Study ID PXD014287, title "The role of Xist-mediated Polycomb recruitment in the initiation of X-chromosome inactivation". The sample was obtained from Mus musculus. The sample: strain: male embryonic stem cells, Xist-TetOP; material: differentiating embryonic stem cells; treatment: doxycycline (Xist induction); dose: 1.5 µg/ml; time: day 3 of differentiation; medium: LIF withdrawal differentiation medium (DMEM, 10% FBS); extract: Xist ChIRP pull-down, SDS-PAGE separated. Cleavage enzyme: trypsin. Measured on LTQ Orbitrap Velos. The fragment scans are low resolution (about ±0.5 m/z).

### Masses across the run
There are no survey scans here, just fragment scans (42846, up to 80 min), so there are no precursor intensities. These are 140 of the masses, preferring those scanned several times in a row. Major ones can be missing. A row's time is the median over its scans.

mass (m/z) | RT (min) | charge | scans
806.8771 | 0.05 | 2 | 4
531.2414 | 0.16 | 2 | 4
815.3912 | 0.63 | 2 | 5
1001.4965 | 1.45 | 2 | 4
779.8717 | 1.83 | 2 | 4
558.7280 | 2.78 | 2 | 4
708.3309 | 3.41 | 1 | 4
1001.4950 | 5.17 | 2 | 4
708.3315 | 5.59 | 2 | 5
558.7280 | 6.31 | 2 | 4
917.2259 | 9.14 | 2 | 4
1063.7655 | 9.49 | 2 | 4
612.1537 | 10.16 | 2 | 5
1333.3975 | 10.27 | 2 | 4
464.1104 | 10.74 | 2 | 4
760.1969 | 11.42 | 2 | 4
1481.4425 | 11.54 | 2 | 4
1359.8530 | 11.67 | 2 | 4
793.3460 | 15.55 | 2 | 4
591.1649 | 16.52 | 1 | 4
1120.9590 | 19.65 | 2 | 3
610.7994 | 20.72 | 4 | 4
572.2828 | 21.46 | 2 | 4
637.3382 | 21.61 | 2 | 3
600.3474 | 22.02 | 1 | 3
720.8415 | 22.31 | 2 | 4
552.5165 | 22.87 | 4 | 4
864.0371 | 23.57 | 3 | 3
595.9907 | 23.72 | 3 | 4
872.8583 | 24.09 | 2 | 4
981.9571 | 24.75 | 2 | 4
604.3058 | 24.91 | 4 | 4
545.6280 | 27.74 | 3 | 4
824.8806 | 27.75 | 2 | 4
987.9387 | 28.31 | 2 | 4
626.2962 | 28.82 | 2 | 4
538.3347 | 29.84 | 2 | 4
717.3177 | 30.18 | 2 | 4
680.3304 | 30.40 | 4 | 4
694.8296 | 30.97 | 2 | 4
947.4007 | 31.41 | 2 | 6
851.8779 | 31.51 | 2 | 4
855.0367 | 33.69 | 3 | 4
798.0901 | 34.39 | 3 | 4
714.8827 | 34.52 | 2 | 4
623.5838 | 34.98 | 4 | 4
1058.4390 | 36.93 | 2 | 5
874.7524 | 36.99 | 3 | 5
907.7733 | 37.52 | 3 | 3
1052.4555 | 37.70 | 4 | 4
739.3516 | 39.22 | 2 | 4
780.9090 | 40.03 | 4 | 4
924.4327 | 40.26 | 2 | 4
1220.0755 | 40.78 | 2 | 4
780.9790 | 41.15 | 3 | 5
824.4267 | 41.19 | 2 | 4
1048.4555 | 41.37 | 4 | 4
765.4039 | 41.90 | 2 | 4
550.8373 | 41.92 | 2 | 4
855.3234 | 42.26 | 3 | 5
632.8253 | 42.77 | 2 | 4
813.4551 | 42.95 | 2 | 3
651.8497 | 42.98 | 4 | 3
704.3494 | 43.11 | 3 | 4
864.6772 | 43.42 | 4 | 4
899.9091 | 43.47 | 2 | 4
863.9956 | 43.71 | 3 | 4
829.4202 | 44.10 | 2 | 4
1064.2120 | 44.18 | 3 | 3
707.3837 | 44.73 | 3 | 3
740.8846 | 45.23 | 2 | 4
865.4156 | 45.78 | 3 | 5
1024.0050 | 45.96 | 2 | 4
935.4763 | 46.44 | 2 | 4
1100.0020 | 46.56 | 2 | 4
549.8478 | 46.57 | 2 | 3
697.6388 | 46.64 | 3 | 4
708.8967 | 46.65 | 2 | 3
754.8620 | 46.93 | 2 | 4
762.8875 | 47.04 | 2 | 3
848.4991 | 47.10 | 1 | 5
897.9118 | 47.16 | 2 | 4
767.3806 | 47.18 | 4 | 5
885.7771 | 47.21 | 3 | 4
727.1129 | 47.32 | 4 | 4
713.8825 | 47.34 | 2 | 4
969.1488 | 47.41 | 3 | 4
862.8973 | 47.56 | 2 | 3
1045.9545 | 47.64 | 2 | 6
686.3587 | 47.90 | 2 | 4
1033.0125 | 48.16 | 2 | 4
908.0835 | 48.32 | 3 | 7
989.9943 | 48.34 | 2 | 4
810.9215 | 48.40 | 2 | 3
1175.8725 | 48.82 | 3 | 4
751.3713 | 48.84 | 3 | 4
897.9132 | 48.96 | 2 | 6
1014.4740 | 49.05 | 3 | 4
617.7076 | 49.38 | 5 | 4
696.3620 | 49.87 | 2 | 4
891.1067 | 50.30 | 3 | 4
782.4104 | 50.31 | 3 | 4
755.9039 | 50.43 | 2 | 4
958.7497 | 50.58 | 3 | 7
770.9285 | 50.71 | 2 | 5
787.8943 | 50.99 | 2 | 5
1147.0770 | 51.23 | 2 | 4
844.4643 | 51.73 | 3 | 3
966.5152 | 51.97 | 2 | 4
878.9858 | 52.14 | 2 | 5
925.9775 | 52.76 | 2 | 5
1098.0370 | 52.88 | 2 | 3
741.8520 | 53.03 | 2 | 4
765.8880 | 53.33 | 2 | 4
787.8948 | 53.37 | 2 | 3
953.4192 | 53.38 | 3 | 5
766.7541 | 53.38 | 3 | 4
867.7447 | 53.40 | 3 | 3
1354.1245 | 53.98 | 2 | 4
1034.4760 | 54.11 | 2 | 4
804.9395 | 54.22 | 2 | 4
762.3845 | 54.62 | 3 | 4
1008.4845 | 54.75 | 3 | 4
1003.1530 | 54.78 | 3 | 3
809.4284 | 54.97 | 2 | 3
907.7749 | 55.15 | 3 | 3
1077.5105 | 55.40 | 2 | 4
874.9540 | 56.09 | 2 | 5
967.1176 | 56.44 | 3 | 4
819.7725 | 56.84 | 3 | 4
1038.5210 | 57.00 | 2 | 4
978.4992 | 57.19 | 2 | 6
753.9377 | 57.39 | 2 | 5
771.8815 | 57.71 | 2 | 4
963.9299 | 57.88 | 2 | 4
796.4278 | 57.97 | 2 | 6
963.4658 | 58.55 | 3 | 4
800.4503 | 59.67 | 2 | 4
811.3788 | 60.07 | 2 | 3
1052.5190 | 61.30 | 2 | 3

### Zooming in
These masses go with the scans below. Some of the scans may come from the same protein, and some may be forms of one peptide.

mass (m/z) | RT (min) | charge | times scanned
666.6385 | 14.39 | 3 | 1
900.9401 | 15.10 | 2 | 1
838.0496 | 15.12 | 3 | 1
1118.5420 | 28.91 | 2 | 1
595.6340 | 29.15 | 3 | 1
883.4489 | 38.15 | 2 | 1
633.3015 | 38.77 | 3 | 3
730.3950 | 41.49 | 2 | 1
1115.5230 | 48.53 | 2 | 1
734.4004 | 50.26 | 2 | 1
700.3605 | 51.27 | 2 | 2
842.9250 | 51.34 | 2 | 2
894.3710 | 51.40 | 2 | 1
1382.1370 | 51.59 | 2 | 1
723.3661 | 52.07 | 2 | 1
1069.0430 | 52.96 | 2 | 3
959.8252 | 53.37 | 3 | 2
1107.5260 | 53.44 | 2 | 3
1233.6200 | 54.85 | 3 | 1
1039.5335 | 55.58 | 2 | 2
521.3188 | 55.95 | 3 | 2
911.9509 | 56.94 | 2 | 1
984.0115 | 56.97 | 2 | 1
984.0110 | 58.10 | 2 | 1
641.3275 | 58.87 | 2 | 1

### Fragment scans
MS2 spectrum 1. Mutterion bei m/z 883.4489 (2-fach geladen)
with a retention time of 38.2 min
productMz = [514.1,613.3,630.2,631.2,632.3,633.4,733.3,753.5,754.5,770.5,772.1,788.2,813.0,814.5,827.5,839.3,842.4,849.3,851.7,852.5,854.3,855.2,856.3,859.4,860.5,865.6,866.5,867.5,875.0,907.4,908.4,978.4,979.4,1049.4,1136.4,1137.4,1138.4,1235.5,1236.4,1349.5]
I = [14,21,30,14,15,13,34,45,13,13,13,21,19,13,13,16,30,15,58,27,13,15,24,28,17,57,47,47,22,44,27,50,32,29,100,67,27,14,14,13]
Fragment annotation: 632.3 = y5; 733.3 = y6; 907.4 = y7; 978.4 = y8; 1049.4 = y9; 1136.4 = y10; 1235.5 = y11; 753.5 = y14^2; 630.2 = b6; 788.2 = b8; 859.4 = b9; 514.1 = b5-NH3; 613.3 = b6-NH3; 1349.5 = y12 or b13; 631.2 = b6 13C; 860.5 = b9 13C; 908.4 = y7 13C; 979.4 = y8 13C; 1137.4 = y10 13C
Best hit: IFVGNVSAAC[+71.0371]TSQELR, 0.99
Source protein: RNA-binding protein 14 (Rbm14, Q8C2Q3)

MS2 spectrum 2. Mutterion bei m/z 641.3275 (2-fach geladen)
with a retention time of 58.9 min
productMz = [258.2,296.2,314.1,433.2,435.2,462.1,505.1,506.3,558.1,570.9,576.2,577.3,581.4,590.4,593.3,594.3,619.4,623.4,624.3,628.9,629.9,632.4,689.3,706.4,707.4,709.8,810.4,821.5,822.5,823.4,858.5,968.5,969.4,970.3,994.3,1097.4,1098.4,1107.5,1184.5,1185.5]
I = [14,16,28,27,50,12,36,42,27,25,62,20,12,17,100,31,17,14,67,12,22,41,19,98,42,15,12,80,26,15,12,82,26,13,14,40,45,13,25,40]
Fragment annotation: 435.2 = y3; 506.3 = y4; 593.3 = y5; 706.4 = y6; 821.5 = y7; 968.5 = y8; 1097.4 = y9; 1184.5 = y10; 314.1 = b3; 576.2 = b5; 689.3 = b6; 1107.5 = b10; 296.2 = b3-H2O; 433.2 = a4; 632.4 = parent-H2O^2; 577.3 = b5 13C; 594.3 = y5 13C; 707.4 = y6 13C; 822.5 = y7 13C; 969.4 = y8 13C
Best hit: PSEFDLSAFLR, 0.99
Source protein: Beta-galactosidase (lacZ, P00722, Escherichia coli)

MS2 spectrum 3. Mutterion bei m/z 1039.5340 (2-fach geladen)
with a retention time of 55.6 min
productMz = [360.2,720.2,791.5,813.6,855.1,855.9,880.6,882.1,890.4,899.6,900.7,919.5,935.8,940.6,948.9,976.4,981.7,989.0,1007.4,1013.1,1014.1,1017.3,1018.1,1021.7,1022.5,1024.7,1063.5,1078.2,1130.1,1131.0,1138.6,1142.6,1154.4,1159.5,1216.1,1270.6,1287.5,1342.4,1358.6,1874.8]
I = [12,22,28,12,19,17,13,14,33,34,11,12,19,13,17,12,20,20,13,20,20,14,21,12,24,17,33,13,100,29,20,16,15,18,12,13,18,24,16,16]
Fragment annotation: 360.2 = y4; 720.2 = y7; 890.4 = y9; 1159.5 = y12; 882.1 = y18^2; 919.5 = b9; 976.4 = b10; 1358.6 = b14; 1874.8 = b19; 1142.6 = y12-NH3; 791.5 = b8 or y8; 1270.6 = b13-NH3 or y13-NH3; 1287.5 = y13 or b13
Best hit: SEVLGSAFQGLVVAGEC[+71.0371]GVGK, 0.99
Source protein: LINE-1 type transposase domain-containing protein 1 (L1td1, G3UYN0)

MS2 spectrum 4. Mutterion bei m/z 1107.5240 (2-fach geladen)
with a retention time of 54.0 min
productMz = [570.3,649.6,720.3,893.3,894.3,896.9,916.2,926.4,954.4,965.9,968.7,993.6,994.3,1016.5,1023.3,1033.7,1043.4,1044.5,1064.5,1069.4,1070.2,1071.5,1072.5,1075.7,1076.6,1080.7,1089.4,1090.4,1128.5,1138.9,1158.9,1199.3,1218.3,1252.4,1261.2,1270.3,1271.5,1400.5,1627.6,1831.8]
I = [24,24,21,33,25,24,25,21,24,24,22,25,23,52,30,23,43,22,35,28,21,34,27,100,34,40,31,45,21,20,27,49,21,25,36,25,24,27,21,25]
Fragment annotation: 649.6 = y7; 720.3 = y8; 954.4 = y10; 1199.3 = y12; 1270.3 = y13; 916.2 = y19^2; 965.9 = y20^2; 994.3 = y21^2; 1252.4 = y13-H2O; 570.3 = b7-H2O; 926.4 = b11-H2O; 1128.5 = b13-H2O; 1271.5 = y13 13C
Best hit: IGGGVGFGGLEAMNSM[+15.9949]AGFGGVGR, 0.85
Source protein: Myelin expression factor 2 (Myef2, Q8C854)

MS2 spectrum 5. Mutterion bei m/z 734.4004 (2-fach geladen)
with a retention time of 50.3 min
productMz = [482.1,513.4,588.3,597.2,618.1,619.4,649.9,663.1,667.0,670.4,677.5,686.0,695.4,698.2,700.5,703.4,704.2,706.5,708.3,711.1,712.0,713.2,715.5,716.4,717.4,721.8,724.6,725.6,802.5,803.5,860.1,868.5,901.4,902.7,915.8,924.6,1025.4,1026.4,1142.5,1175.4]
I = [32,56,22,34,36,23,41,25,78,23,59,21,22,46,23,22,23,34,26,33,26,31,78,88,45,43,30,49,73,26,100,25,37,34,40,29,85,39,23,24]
Fragment annotation: 618.1 = y6; 901.4 = y9; 1142.5 = y11; 677.5 = y13^2; 725.6 = parent-H2O^2
Best hit: NPNLQGLLSAEGVR, 0.40
Source protein: Protein misato homolog 1 (Msto1, Q2YDW2), if the peptide is right

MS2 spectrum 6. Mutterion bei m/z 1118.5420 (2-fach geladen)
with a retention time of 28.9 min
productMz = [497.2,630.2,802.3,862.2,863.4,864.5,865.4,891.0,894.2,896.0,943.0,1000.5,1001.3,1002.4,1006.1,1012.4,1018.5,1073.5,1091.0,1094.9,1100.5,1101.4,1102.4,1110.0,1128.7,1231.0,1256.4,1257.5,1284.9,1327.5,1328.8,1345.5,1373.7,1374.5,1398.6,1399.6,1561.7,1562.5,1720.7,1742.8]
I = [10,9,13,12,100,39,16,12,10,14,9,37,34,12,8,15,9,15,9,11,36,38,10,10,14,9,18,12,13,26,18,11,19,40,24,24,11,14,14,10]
Fragment annotation: 863.4 = y8; 1000.5 = y9; 1128.7 = y10; 1256.4 = y11; 1327.5 = y12; 1398.6 = y13; 1561.7 = y14; 896.0 = y17^2; 1373.7 = b14; 864.5 = y8 13C; 1257.5 = y11 13C; 1399.6 = y13 13C
Best hit: SSASLAASYAAQQHPQAAASYR, 0.90
Source protein: RNA-binding protein 14 (Rbm14, Q8C2Q3)

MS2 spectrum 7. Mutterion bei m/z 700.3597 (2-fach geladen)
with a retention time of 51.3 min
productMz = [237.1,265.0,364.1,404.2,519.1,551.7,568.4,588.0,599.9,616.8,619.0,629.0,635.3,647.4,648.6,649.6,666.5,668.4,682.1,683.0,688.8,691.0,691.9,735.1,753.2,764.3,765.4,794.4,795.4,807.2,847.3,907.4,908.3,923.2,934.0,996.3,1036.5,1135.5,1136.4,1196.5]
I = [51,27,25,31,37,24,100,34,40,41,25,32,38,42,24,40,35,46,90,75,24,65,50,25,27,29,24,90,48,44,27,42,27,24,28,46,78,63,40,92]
Fragment annotation: 404.2 = y4; 519.1 = y5; 647.4 = y6; 794.4 = y7; 907.4 = y8; 1036.5 = y9; 1135.5 = y10; 568.4 = y10^2; 649.6 = y11^2; 265.0 = b2; 364.1 = b3; 753.2 = b6; 996.3 = b8; 1196.5 = b10; 735.1 = b6-H2O; 237.1 = a2; 691.0 = parent-H2O^2; 795.4 = y7 13C; 908.3 = y8 13C; 1136.4 = y10 13C
Best hit: TYVELFKDAEGK, 0.99
Source protein: Myelin expression factor 2 (Myef2, Q8C854)

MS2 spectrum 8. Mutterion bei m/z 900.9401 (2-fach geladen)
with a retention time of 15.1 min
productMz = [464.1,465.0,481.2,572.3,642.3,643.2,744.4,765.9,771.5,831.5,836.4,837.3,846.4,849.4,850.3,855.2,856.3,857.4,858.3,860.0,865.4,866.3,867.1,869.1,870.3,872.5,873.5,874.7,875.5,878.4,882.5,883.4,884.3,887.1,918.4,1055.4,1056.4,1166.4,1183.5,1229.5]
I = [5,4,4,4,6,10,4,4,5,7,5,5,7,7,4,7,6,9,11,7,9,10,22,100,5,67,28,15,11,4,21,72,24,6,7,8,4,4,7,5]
Fragment annotation: 572.3 = y5; 643.2 = y6; 744.4 = y7; 831.5 = y8; 918.4 = y9; 1055.4 = y10; 1183.5 = y11; 883.4 = b9; 1229.5 = b13; 1166.4 = y11-NH3; 866.3 = b9-NH3; 865.4 = b9-H2O or y17^2; 884.3 = b9 13C; 1056.4 = y10 13C
Best hit: AGAGM[+15.9949]ITQHSSTASPVNR, 0.99
Source protein: SAFB-like transcription modulator (Sltm, Q8CH25)

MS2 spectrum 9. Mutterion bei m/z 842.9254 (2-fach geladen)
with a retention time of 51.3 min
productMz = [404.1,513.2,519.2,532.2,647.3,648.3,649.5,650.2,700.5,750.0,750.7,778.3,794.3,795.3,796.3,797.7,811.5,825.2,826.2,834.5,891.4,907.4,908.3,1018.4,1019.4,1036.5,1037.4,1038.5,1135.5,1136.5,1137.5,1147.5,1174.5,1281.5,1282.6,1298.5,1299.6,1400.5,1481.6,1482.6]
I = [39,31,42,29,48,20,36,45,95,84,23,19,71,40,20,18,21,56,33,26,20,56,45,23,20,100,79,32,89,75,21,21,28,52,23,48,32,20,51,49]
Relative to scan 7, this peptide measures about 285.13 Da heavier. Recurring here: scan 7's y4, y5, y6, y7, y8, y9 and y10. Shifted by that mass: scan 7's b8 to 1281.5 (b11 here), b10 to 1481.6 (b13 here).
Fragment annotation: 404.1 = y4; 519.2 = y5; 647.3 = y6; 794.3 = y7; 907.4 = y8; 1036.5 = y9; 1135.5 = y10; 1298.5 = y11; 700.5 = y12^2; 750.0 = y13^2; 778.3 = b7; 891.4 = b8; 1281.5 = b11; 1481.6 = b13; 1018.4 = y9-H2O; 532.2 = b5-H2O; 648.3 = y6 13C; 795.3 = y7 13C; 1037.4 = y9 13C; 1136.5 = y10 13C; 1282.6 = b11 13C; 1299.6 = y11 13C; 1482.6 = b13 13C
Best hit: GEVTYVELFKDAEGK, 0.99
Source protein: Myelin expression factor 2 (Myef2, Q8C854)

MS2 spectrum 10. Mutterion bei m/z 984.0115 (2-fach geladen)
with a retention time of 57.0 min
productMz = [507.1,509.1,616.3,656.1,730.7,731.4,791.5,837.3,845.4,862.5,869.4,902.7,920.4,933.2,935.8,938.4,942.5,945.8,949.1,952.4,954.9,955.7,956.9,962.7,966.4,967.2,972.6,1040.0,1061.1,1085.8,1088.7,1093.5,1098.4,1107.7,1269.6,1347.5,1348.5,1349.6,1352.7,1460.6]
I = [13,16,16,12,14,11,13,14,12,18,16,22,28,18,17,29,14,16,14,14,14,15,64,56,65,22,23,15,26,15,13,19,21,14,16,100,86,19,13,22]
Fragment annotation: 616.3 = y6; 869.4 = y9; 509.1 = y10^2; 1347.5 = y13; 1460.6 = y14; 507.1 = b4; 1098.4 = b9; 1348.5 = y13 13C
Best hit: IMYVLPFSM[+15.9949]GPVGSPLSR, 0.90
Source protein: Phosphoenolpyruvate carboxykinase [GTP], mitochondrial (Pck2, Q8BH04)

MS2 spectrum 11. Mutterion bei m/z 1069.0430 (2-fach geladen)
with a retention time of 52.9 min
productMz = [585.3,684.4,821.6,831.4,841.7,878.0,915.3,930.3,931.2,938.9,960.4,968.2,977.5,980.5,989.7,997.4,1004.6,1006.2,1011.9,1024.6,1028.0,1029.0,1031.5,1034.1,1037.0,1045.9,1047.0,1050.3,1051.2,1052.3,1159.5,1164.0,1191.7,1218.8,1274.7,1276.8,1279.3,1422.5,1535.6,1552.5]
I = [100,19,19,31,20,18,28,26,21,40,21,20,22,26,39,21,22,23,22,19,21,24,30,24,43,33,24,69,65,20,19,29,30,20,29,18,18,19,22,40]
Fragment annotation: 585.3 = y5; 684.4 = y6; 831.4 = y7; 1031.5 = y9; 1159.5 = y10; 1274.7 = y11; 938.9 = y17^2; 1552.5 = b14; 960.4 = b9-H2O; 1535.6 = y13 or b14-NH3
Best hit: FIGAVNNM[+15.9949]DQTVM[+15.9949]VPSLLR, 0.99
Source protein: Mid1-interacting protein 1 (Mid1ip1, Q9CQ20)

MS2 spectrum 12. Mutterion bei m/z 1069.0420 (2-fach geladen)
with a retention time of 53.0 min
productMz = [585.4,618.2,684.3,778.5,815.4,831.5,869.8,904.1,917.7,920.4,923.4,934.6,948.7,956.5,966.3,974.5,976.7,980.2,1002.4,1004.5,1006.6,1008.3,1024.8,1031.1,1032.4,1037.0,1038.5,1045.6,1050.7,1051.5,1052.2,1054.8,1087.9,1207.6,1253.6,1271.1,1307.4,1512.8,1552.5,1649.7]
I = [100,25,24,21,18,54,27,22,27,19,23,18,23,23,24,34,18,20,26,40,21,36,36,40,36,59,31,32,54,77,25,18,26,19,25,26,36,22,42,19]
Same precursor as scan 11 and at about the same time. Shared peaks include scan 11's b14, y5, y6 and y7.
Fragment annotation: 585.4 = y5; 684.3 = y6; 831.5 = y7; 1207.6 = b11; 1552.5 = b14; 1649.7 = y14 or b15
Best hit: FIGAVNNM[+15.9949]DQTVM[+15.9949]VPSLLR, 0.90
Source protein: Mid1-interacting protein 1 (Mid1ip1, Q9CQ20)

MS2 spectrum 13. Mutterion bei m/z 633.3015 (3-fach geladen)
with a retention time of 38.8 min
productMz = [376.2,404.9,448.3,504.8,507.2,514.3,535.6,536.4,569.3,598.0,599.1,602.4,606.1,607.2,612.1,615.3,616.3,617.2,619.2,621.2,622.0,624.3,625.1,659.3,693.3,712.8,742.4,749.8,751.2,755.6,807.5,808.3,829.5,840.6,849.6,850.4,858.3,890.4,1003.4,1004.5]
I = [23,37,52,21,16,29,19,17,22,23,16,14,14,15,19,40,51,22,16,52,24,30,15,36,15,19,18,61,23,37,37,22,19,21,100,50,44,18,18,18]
Fragment annotation: 507.2 = y5; 751.2 = y7; 376.2 = y7^2; 404.9 = y8^2; 448.3 = y9^2; 504.8 = y10^2; 607.2 = y12^2; 742.4 = y14^2; 849.6 = y16^2; 890.4 = b8; 1003.4 = b9
Best hit: SIDVDRGFLSGPM[+15.9949]GSGMR, 0.85
Source protein: Myelin expression factor 2 (Myef2, Q8C854)

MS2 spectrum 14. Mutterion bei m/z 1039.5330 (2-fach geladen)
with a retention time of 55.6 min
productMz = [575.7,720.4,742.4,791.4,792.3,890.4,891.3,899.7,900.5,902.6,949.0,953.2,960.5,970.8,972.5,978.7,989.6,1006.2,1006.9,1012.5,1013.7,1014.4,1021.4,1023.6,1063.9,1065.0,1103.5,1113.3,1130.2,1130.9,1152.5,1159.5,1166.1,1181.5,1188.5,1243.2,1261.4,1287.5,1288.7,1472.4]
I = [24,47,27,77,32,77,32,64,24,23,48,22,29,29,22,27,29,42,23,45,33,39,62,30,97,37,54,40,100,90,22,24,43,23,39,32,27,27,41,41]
Same precursor as scan 3 and at about the same time. The peaks in common include scan 3's y7, y9 and y12.
Fragment annotation: 720.4 = y7; 890.4 = y9; 989.6 = y10; 1159.5 = y12; 1188.5 = b12; 972.5 = y10-NH3; 791.4 = y8 or b8; 1287.5 = y13 or b13; 891.3 = y9 13C
Best hit: SEVLGSAFQGLVVAGEC[+71.0371]GVGK, 0.90
Source protein: LINE-1 type transposase domain-containing protein 1 (L1td1, G3UYN0)

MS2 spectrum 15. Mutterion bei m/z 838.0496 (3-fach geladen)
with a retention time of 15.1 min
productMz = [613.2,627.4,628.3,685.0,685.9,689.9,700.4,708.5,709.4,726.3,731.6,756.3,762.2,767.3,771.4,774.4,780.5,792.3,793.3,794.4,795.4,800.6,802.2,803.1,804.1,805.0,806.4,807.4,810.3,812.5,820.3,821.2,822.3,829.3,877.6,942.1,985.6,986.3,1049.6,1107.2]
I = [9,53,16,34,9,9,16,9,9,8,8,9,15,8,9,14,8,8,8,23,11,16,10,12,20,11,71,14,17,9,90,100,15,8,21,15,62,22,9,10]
Fragment annotation: 627.4 = y11^2; 685.0 = y12^2; 806.4 = y15^2; 877.6 = y17^2; 942.1 = y18^2; 985.6 = y19^2; 1049.6 = y20^2; 1107.2 = y21^2; 800.6 = y23^3
Best hit: [+42.0106]-ADADKSEAAAGDDGSQQQPAEPRR, 0.90
Source protein: Myelin expression factor 2 (Myef2, Q8C854)

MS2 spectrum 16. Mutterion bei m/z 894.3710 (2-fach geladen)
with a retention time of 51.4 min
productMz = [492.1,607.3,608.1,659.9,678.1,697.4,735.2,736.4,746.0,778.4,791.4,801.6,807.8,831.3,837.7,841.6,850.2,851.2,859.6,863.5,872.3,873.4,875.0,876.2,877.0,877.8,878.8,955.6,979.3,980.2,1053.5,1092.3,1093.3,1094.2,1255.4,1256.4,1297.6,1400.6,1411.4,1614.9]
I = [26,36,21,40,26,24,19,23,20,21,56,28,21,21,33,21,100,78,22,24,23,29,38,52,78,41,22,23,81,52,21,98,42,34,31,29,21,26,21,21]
Fragment annotation: 492.1 = y3; 607.3 = y4; 735.2 = y5; 850.2 = y6; 979.3 = y7; 1092.3 = y8; 1255.4 = y9; 801.6 = y13^2; 678.1 = b6-H2O; 980.2 = y7 13C; 1093.3 = y8 13C; 1256.4 = y9 13C
Best hit: WSDGSYLEDQDMWR, 0.99
Source protein: Beta-galactosidase (lacZ, P00722, Escherichia coli)

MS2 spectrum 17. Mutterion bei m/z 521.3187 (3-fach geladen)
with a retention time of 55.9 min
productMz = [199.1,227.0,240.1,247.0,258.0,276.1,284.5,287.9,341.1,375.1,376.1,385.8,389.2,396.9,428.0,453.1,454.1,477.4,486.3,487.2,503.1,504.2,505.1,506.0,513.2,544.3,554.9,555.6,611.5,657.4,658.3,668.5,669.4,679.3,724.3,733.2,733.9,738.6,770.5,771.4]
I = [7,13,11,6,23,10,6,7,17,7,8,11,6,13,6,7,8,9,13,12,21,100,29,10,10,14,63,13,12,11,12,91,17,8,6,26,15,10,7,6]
Fragment annotation: 544.3 = y4; 657.4 = y5; 770.5 = y6; 385.8 = y6^2; 554.9 = y9^2; 611.5 = y10^2; 668.5 = y11^2; 733.2 = y12^2; 227.0 = b2; 341.1 = b3; 454.1 = b4; 679.3 = b6; 396.9 = b7^2; 199.1 = a2
Best hit: PENLPQILLQLKR, 0.99
Source protein: Matrin-3 (Matr3, Q8K310)

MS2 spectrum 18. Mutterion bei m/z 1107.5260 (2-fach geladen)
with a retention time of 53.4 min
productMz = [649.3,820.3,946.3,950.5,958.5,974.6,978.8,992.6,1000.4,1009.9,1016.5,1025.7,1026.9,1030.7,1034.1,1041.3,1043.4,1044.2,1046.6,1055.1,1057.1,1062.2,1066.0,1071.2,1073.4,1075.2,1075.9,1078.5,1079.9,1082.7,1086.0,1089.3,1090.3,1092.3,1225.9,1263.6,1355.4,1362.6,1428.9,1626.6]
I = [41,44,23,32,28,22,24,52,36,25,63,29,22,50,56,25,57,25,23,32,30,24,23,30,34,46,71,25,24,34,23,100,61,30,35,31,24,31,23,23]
Fragment annotation: 649.3 = y7; 1626.6 = y17
Best hit: IGGGVGFGGLEAM[+15.9949]NSMAGFGGVGR, 0.40 / IGGGVGFGGLEAMNSM[+15.9949]AGFGGVGR, 0.20
The doubt is over which residue is modified.
Source protein: Myelin expression factor 2 (Myef2, Q8C854), if the peptide is right

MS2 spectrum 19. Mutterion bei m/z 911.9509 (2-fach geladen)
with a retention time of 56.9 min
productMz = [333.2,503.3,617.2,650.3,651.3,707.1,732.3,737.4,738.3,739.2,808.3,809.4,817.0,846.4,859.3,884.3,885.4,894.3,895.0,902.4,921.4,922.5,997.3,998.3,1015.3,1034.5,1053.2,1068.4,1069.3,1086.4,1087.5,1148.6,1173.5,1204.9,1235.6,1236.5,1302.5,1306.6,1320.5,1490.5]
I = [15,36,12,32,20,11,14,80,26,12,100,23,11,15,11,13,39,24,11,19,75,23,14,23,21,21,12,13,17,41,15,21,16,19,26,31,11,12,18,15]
Fragment annotation: 333.2 = y3; 503.3 = y5; 650.3 = y6; 737.4 = y7; 808.3 = y8; 921.4 = y9; 1034.5 = y10; 1148.6 = y11; 1235.6 = y12; 1306.6 = y13; 902.4 = b9; 1015.3 = b10; 1086.4 = b11; 1173.5 = b12; 1320.5 = b13; 1490.5 = b15; 817.0 = y16-H2O^2; 884.3 = b9-H2O; 885.4 = b9-NH3; 997.3 = b10-H2O; 998.3 = b10-NH3; 1068.4 = b11-H2O; 1069.3 = b11-NH3; 1302.5 = b13-H2O; 738.3 = y7 13C; 809.4 = y8 13C; 922.5 = y9 13C; 1087.5 = b11 13C
Best hit: GDTDQASNILASFGLSAR, 0.99
Source protein: Matrin-3 (Matr3, Q8K310)

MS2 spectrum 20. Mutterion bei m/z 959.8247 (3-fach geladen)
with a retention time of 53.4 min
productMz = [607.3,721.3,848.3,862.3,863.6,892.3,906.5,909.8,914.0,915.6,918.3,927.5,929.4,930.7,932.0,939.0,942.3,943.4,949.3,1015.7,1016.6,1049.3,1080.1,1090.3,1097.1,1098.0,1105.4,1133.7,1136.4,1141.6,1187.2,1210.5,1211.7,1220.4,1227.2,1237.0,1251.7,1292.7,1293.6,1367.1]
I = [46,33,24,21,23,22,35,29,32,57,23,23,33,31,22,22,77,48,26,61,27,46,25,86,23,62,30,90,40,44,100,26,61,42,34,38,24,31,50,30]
Fragment annotation: 607.3 = y5; 848.3 = y8; 949.3 = y9; 1105.4 = y11; 862.3 = b8; 915.6 = b18^2; 1015.7 = b20^2; 1136.4 = b23^2; 1292.7 = b26^2
Best hit: M[+15.9949]VVASDKDGQPVTAEDLGVTGALTVLM[+15.9949]K, 0.90
Source protein: Monofunctional C1-tetrahydrofolate synthase, mitochondrial (Mthfd1l, Q3V3R1)

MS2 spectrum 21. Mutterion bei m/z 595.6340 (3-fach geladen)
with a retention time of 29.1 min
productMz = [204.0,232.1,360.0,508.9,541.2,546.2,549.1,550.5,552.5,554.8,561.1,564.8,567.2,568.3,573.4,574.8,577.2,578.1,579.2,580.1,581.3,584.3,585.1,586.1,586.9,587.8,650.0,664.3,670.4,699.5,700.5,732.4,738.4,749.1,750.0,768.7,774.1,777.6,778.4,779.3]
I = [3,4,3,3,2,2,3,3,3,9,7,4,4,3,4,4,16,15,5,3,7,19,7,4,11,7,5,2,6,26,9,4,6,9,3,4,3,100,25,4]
Fragment annotation: 650.0 = y10^2; 699.5 = y11^2; 749.1 = y12^2; 777.6 = y13^2; 232.1 = b2
Best hit: GC[+71.0371]GVVEFKDEEFVKK, 0.90
Source protein: Myelin expression factor 2 (Myef2, Q8C854)

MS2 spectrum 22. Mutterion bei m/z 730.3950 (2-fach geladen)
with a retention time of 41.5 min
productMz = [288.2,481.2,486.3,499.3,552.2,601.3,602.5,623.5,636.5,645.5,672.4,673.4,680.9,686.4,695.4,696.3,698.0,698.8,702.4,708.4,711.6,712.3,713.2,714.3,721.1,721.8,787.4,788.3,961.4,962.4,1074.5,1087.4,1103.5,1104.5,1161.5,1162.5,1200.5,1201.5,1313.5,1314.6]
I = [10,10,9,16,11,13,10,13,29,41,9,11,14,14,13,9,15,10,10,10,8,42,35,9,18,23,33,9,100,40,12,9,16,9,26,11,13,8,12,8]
Fragment annotation: 486.3 = y4; 601.3 = y5; 787.4 = y7; 961.4 = y8; 1074.5 = y9; 1161.5 = y10; 645.5 = y11^2; 680.9 = y12^2; 499.3 = b5; 1087.4 = b10; 1200.5 = b11; 1313.5 = b12; 481.2 = b5-H2O; 712.3 = b7-H2O or y6-H2O; 721.1 = parent-H2O^2; 788.3 = y7 13C; 962.4 = y8 13C; 1162.5 = y10 13C; 1201.5 = b11 13C; 1314.6 = b12 13C
Best hit: VAQSLC[+71.0371]GEDLIIK, 0.99
Source protein: TAR DNA-binding protein 43 (Tardbp, Q921F2)

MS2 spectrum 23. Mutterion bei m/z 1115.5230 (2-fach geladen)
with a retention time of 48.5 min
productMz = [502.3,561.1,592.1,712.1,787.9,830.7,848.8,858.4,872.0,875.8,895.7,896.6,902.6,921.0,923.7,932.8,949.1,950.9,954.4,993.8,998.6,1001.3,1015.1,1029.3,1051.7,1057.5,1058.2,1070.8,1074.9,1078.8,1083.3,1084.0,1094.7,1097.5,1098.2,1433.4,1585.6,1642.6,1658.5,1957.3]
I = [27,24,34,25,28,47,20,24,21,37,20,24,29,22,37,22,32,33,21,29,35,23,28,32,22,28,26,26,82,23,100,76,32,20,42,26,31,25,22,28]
Fragment annotation: 592.1 = y6; 954.4 = y10; 1585.6 = y16; 1642.6 = y17; 895.7 = y18^2; 923.7 = y19^2
Best hit: IGGGVGFGGLEAM[+15.9949]NSM[+15.9949]AGFGGVGR, 0.90
Source protein: Myelin expression factor 2 (Myef2, Q8C854)

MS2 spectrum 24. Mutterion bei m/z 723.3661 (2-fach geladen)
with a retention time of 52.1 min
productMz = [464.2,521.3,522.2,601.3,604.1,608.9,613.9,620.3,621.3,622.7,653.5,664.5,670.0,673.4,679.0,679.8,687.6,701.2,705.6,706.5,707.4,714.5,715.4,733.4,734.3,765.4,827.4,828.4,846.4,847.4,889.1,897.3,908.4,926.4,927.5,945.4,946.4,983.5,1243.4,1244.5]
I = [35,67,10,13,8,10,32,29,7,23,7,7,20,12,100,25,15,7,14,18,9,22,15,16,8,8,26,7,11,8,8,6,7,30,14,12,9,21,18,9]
Fragment annotation: no assignments
Best hit: unassigned

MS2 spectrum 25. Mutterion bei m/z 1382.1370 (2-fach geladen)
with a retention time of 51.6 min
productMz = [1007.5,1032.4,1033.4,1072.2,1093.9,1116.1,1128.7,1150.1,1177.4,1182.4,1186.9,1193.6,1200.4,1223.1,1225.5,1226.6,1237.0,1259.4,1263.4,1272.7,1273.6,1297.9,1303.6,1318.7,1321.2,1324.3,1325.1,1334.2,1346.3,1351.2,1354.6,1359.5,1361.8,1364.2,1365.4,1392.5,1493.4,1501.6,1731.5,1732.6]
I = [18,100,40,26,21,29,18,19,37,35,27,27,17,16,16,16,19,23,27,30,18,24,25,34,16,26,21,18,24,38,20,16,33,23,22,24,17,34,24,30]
Fragment annotation: 1032.4 = y12; 1263.4 = y15; 1200.4 = b15; 1182.4 = b15-H2O; 1033.4 = y12 13C
Best hit: [+42.0106]-AASAAATAAASAATAASAASGSPGSGEGSAGGEK, 0.60
Source protein: Transcription intermediary factor 1-beta (Trim28, Q62318), if the peptide is right

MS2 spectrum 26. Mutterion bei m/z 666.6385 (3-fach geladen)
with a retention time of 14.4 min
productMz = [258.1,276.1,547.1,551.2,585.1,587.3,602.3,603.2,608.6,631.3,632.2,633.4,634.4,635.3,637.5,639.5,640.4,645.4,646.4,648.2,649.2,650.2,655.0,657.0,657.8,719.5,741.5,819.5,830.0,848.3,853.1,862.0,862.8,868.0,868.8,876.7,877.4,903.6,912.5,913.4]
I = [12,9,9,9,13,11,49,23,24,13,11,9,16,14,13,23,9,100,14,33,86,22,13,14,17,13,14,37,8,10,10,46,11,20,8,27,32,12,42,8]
Fragment annotation: 276.1 = y2; 719.5 = y6; 848.3 = y7; 741.5 = y12^2; 819.5 = y14^2; 877.4 = y15^2; 585.1 = y15^3; 912.5 = y16^2; 645.4 = b7; 862.0 = b16^2; 258.1 = y2-H2O; 631.3 = b12-H2O^2; 853.1 = b16-H2O^2; 646.4 = b7 13C
Best hit: SSAN[+0.9840]GVKM[+15.9949]ENDESVKEEK, 0.95
Source protein: Myelin expression factor 2 (Myef2, Q8C854)

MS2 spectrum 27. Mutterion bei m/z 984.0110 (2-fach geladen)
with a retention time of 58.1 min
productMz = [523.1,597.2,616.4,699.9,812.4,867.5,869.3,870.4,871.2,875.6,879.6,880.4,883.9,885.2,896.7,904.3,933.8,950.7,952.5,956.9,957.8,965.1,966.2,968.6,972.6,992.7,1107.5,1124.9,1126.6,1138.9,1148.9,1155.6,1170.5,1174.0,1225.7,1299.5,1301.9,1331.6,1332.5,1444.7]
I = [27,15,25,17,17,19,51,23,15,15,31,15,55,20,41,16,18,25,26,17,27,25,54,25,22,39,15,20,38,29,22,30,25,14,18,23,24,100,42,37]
Fragment annotation: 616.4 = y6; 812.4 = y8; 869.3 = y9; 1331.6 = y13; 1444.7 = y14; 523.1 = b4; 1155.6 = b10; 870.4 = y9 13C; 1332.5 = y13 13C
Best hit: IM[+15.9949]YVLPFSMGPVGSPLSR, 0.90
Source protein: Phosphoenolpyruvate carboxykinase [GTP], mitochondrial (Pck2, Q8BH04)

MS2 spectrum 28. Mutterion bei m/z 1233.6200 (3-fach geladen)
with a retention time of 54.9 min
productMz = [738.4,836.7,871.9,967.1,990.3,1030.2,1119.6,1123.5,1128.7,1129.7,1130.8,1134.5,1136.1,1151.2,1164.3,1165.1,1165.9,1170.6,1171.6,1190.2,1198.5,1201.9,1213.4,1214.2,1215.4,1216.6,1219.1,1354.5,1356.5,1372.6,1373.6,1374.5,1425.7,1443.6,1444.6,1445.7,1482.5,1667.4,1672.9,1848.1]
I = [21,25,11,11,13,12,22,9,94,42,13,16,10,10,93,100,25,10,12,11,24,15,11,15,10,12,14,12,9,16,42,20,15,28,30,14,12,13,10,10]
Fragment annotation: 738.4 = y14^2; 871.9 = y17^2; 1128.7 = y22^2; 1164.3 = y23^2; 1213.4 = y24^2; 1372.6 = b15; 1443.6 = b16; 1216.6 = y11-H2O; 1119.6 = y22-H2O^2; 1425.7 = b16-H2O; 1444.6 = b16 13C
Best hit: LASPSGSTSSGLEVVAPEVTSAPVSGPGILDDSATIC[+71.0371]R, 0.60
Source protein: Transcription intermediary factor 1-beta (Trim28, Q62318), if the peptide is right

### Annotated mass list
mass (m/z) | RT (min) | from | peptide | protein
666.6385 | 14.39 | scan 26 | SSAN[+0.9840]GVKM[+15.9949]ENDESVKEEK | Myef2
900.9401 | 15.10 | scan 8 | AGAGM[+15.9949]ITQHSSTASPVNR | Sltm
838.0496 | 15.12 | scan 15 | [+42.0106]-ADADKSEAAAGDDGSQQQPAEPRR | Myef2
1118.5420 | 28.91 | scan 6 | SSASLAASYAAQQHPQAAASYR | Rbm14
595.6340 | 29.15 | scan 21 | GC[+71.0371]GVVEFKDEEFVKK | Myef2
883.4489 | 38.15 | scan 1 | IFVGNVSAAC[+71.0371]TSQELR | Rbm14
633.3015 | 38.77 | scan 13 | SIDVDRGFLSGPM[+15.9949]GSGMR | Myef2
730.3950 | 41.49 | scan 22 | VAQSLC[+71.0371]GEDLIIK | Tardbp
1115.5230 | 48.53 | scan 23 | IGGGVGFGGLEAM[+15.9949]NSM[+15.9949]AGFGGVGR | Myef2
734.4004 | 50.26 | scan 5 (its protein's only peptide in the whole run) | NPNLQGLLSAEGVR (only a guess) | Msto1, if the peptide is right (rests on one peptide)
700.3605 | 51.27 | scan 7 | TYVELFKDAEGK | Myef2
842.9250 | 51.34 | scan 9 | GEVTYVELFKDAEGK | Myef2
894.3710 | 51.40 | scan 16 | WSDGSYLEDQDMWR | lacZ
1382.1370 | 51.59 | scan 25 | [+42.0106]-AASAAATAAASAATAASAASGSPGSGEGSAGGEK (uncertain) | Trim28, if the peptide is right
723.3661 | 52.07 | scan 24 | unassigned | -
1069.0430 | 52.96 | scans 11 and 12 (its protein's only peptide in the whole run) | FIGAVNNM[+15.9949]DQTVM[+15.9949]VPSLLR | Mid1ip1 (rests on one peptide)
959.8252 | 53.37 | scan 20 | M[+15.9949]VVASDKDGQPVTAEDLGVTGALTVLM[+15.9949]K | Mthfd1l
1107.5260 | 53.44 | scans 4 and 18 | IGGGVGFGGLEAMNSM[+15.9949]AGFGGVGR | Myef2
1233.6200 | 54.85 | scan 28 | LASPSGSTSSGLEVVAPEVTSAPVSGPGILDDSATIC[+71.0371]R (uncertain) | Trim28, if the peptide is right
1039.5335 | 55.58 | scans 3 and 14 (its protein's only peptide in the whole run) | SEVLGSAFQGLVVAGEC[+71.0371]GVGK | L1td1 (rests on one peptide)
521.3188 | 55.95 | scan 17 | PENLPQILLQLKR | Matr3
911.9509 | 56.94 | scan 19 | GDTDQASNILASFGLSAR | Matr3
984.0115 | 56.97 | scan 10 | IMYVLPFSM[+15.9949]GPVGSPLSR | Pck2
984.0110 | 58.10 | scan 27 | IM[+15.9949]YVLPFSMGPVGSPLSR | Pck2
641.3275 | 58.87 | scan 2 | PSEFDLSAFLR | lacZ

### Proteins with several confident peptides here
- Scans 1 and 6: 2 peptides of RNA-binding protein 14 (Rbm14, Q8C2Q3). These scans cover residues 81-96 and 520-541 of its 669 residues.
- Scans 2 and 16: 2 peptides of Beta-galactosidase (lacZ, P00722, Escherichia coli). These scans cover residues 169-179 and 192-205 of its 1024 residues.
- Scans 4, 7, 9, 13, 15, 21, 23 and 26: 7 peptides of Myelin expression factor 2 (Myef2, Q8C854). These scans cover residues 2-25, 38-55, 116-130, 133-147, 368-391 and 489-506 of its 591 residues. Scan 18 may belong here too.
- Scans 17 and 19: 2 peptides of Matrin-3 (Matr3, Q8K310). These scans cover residues 103-120 and 135-147 of its 846 residues.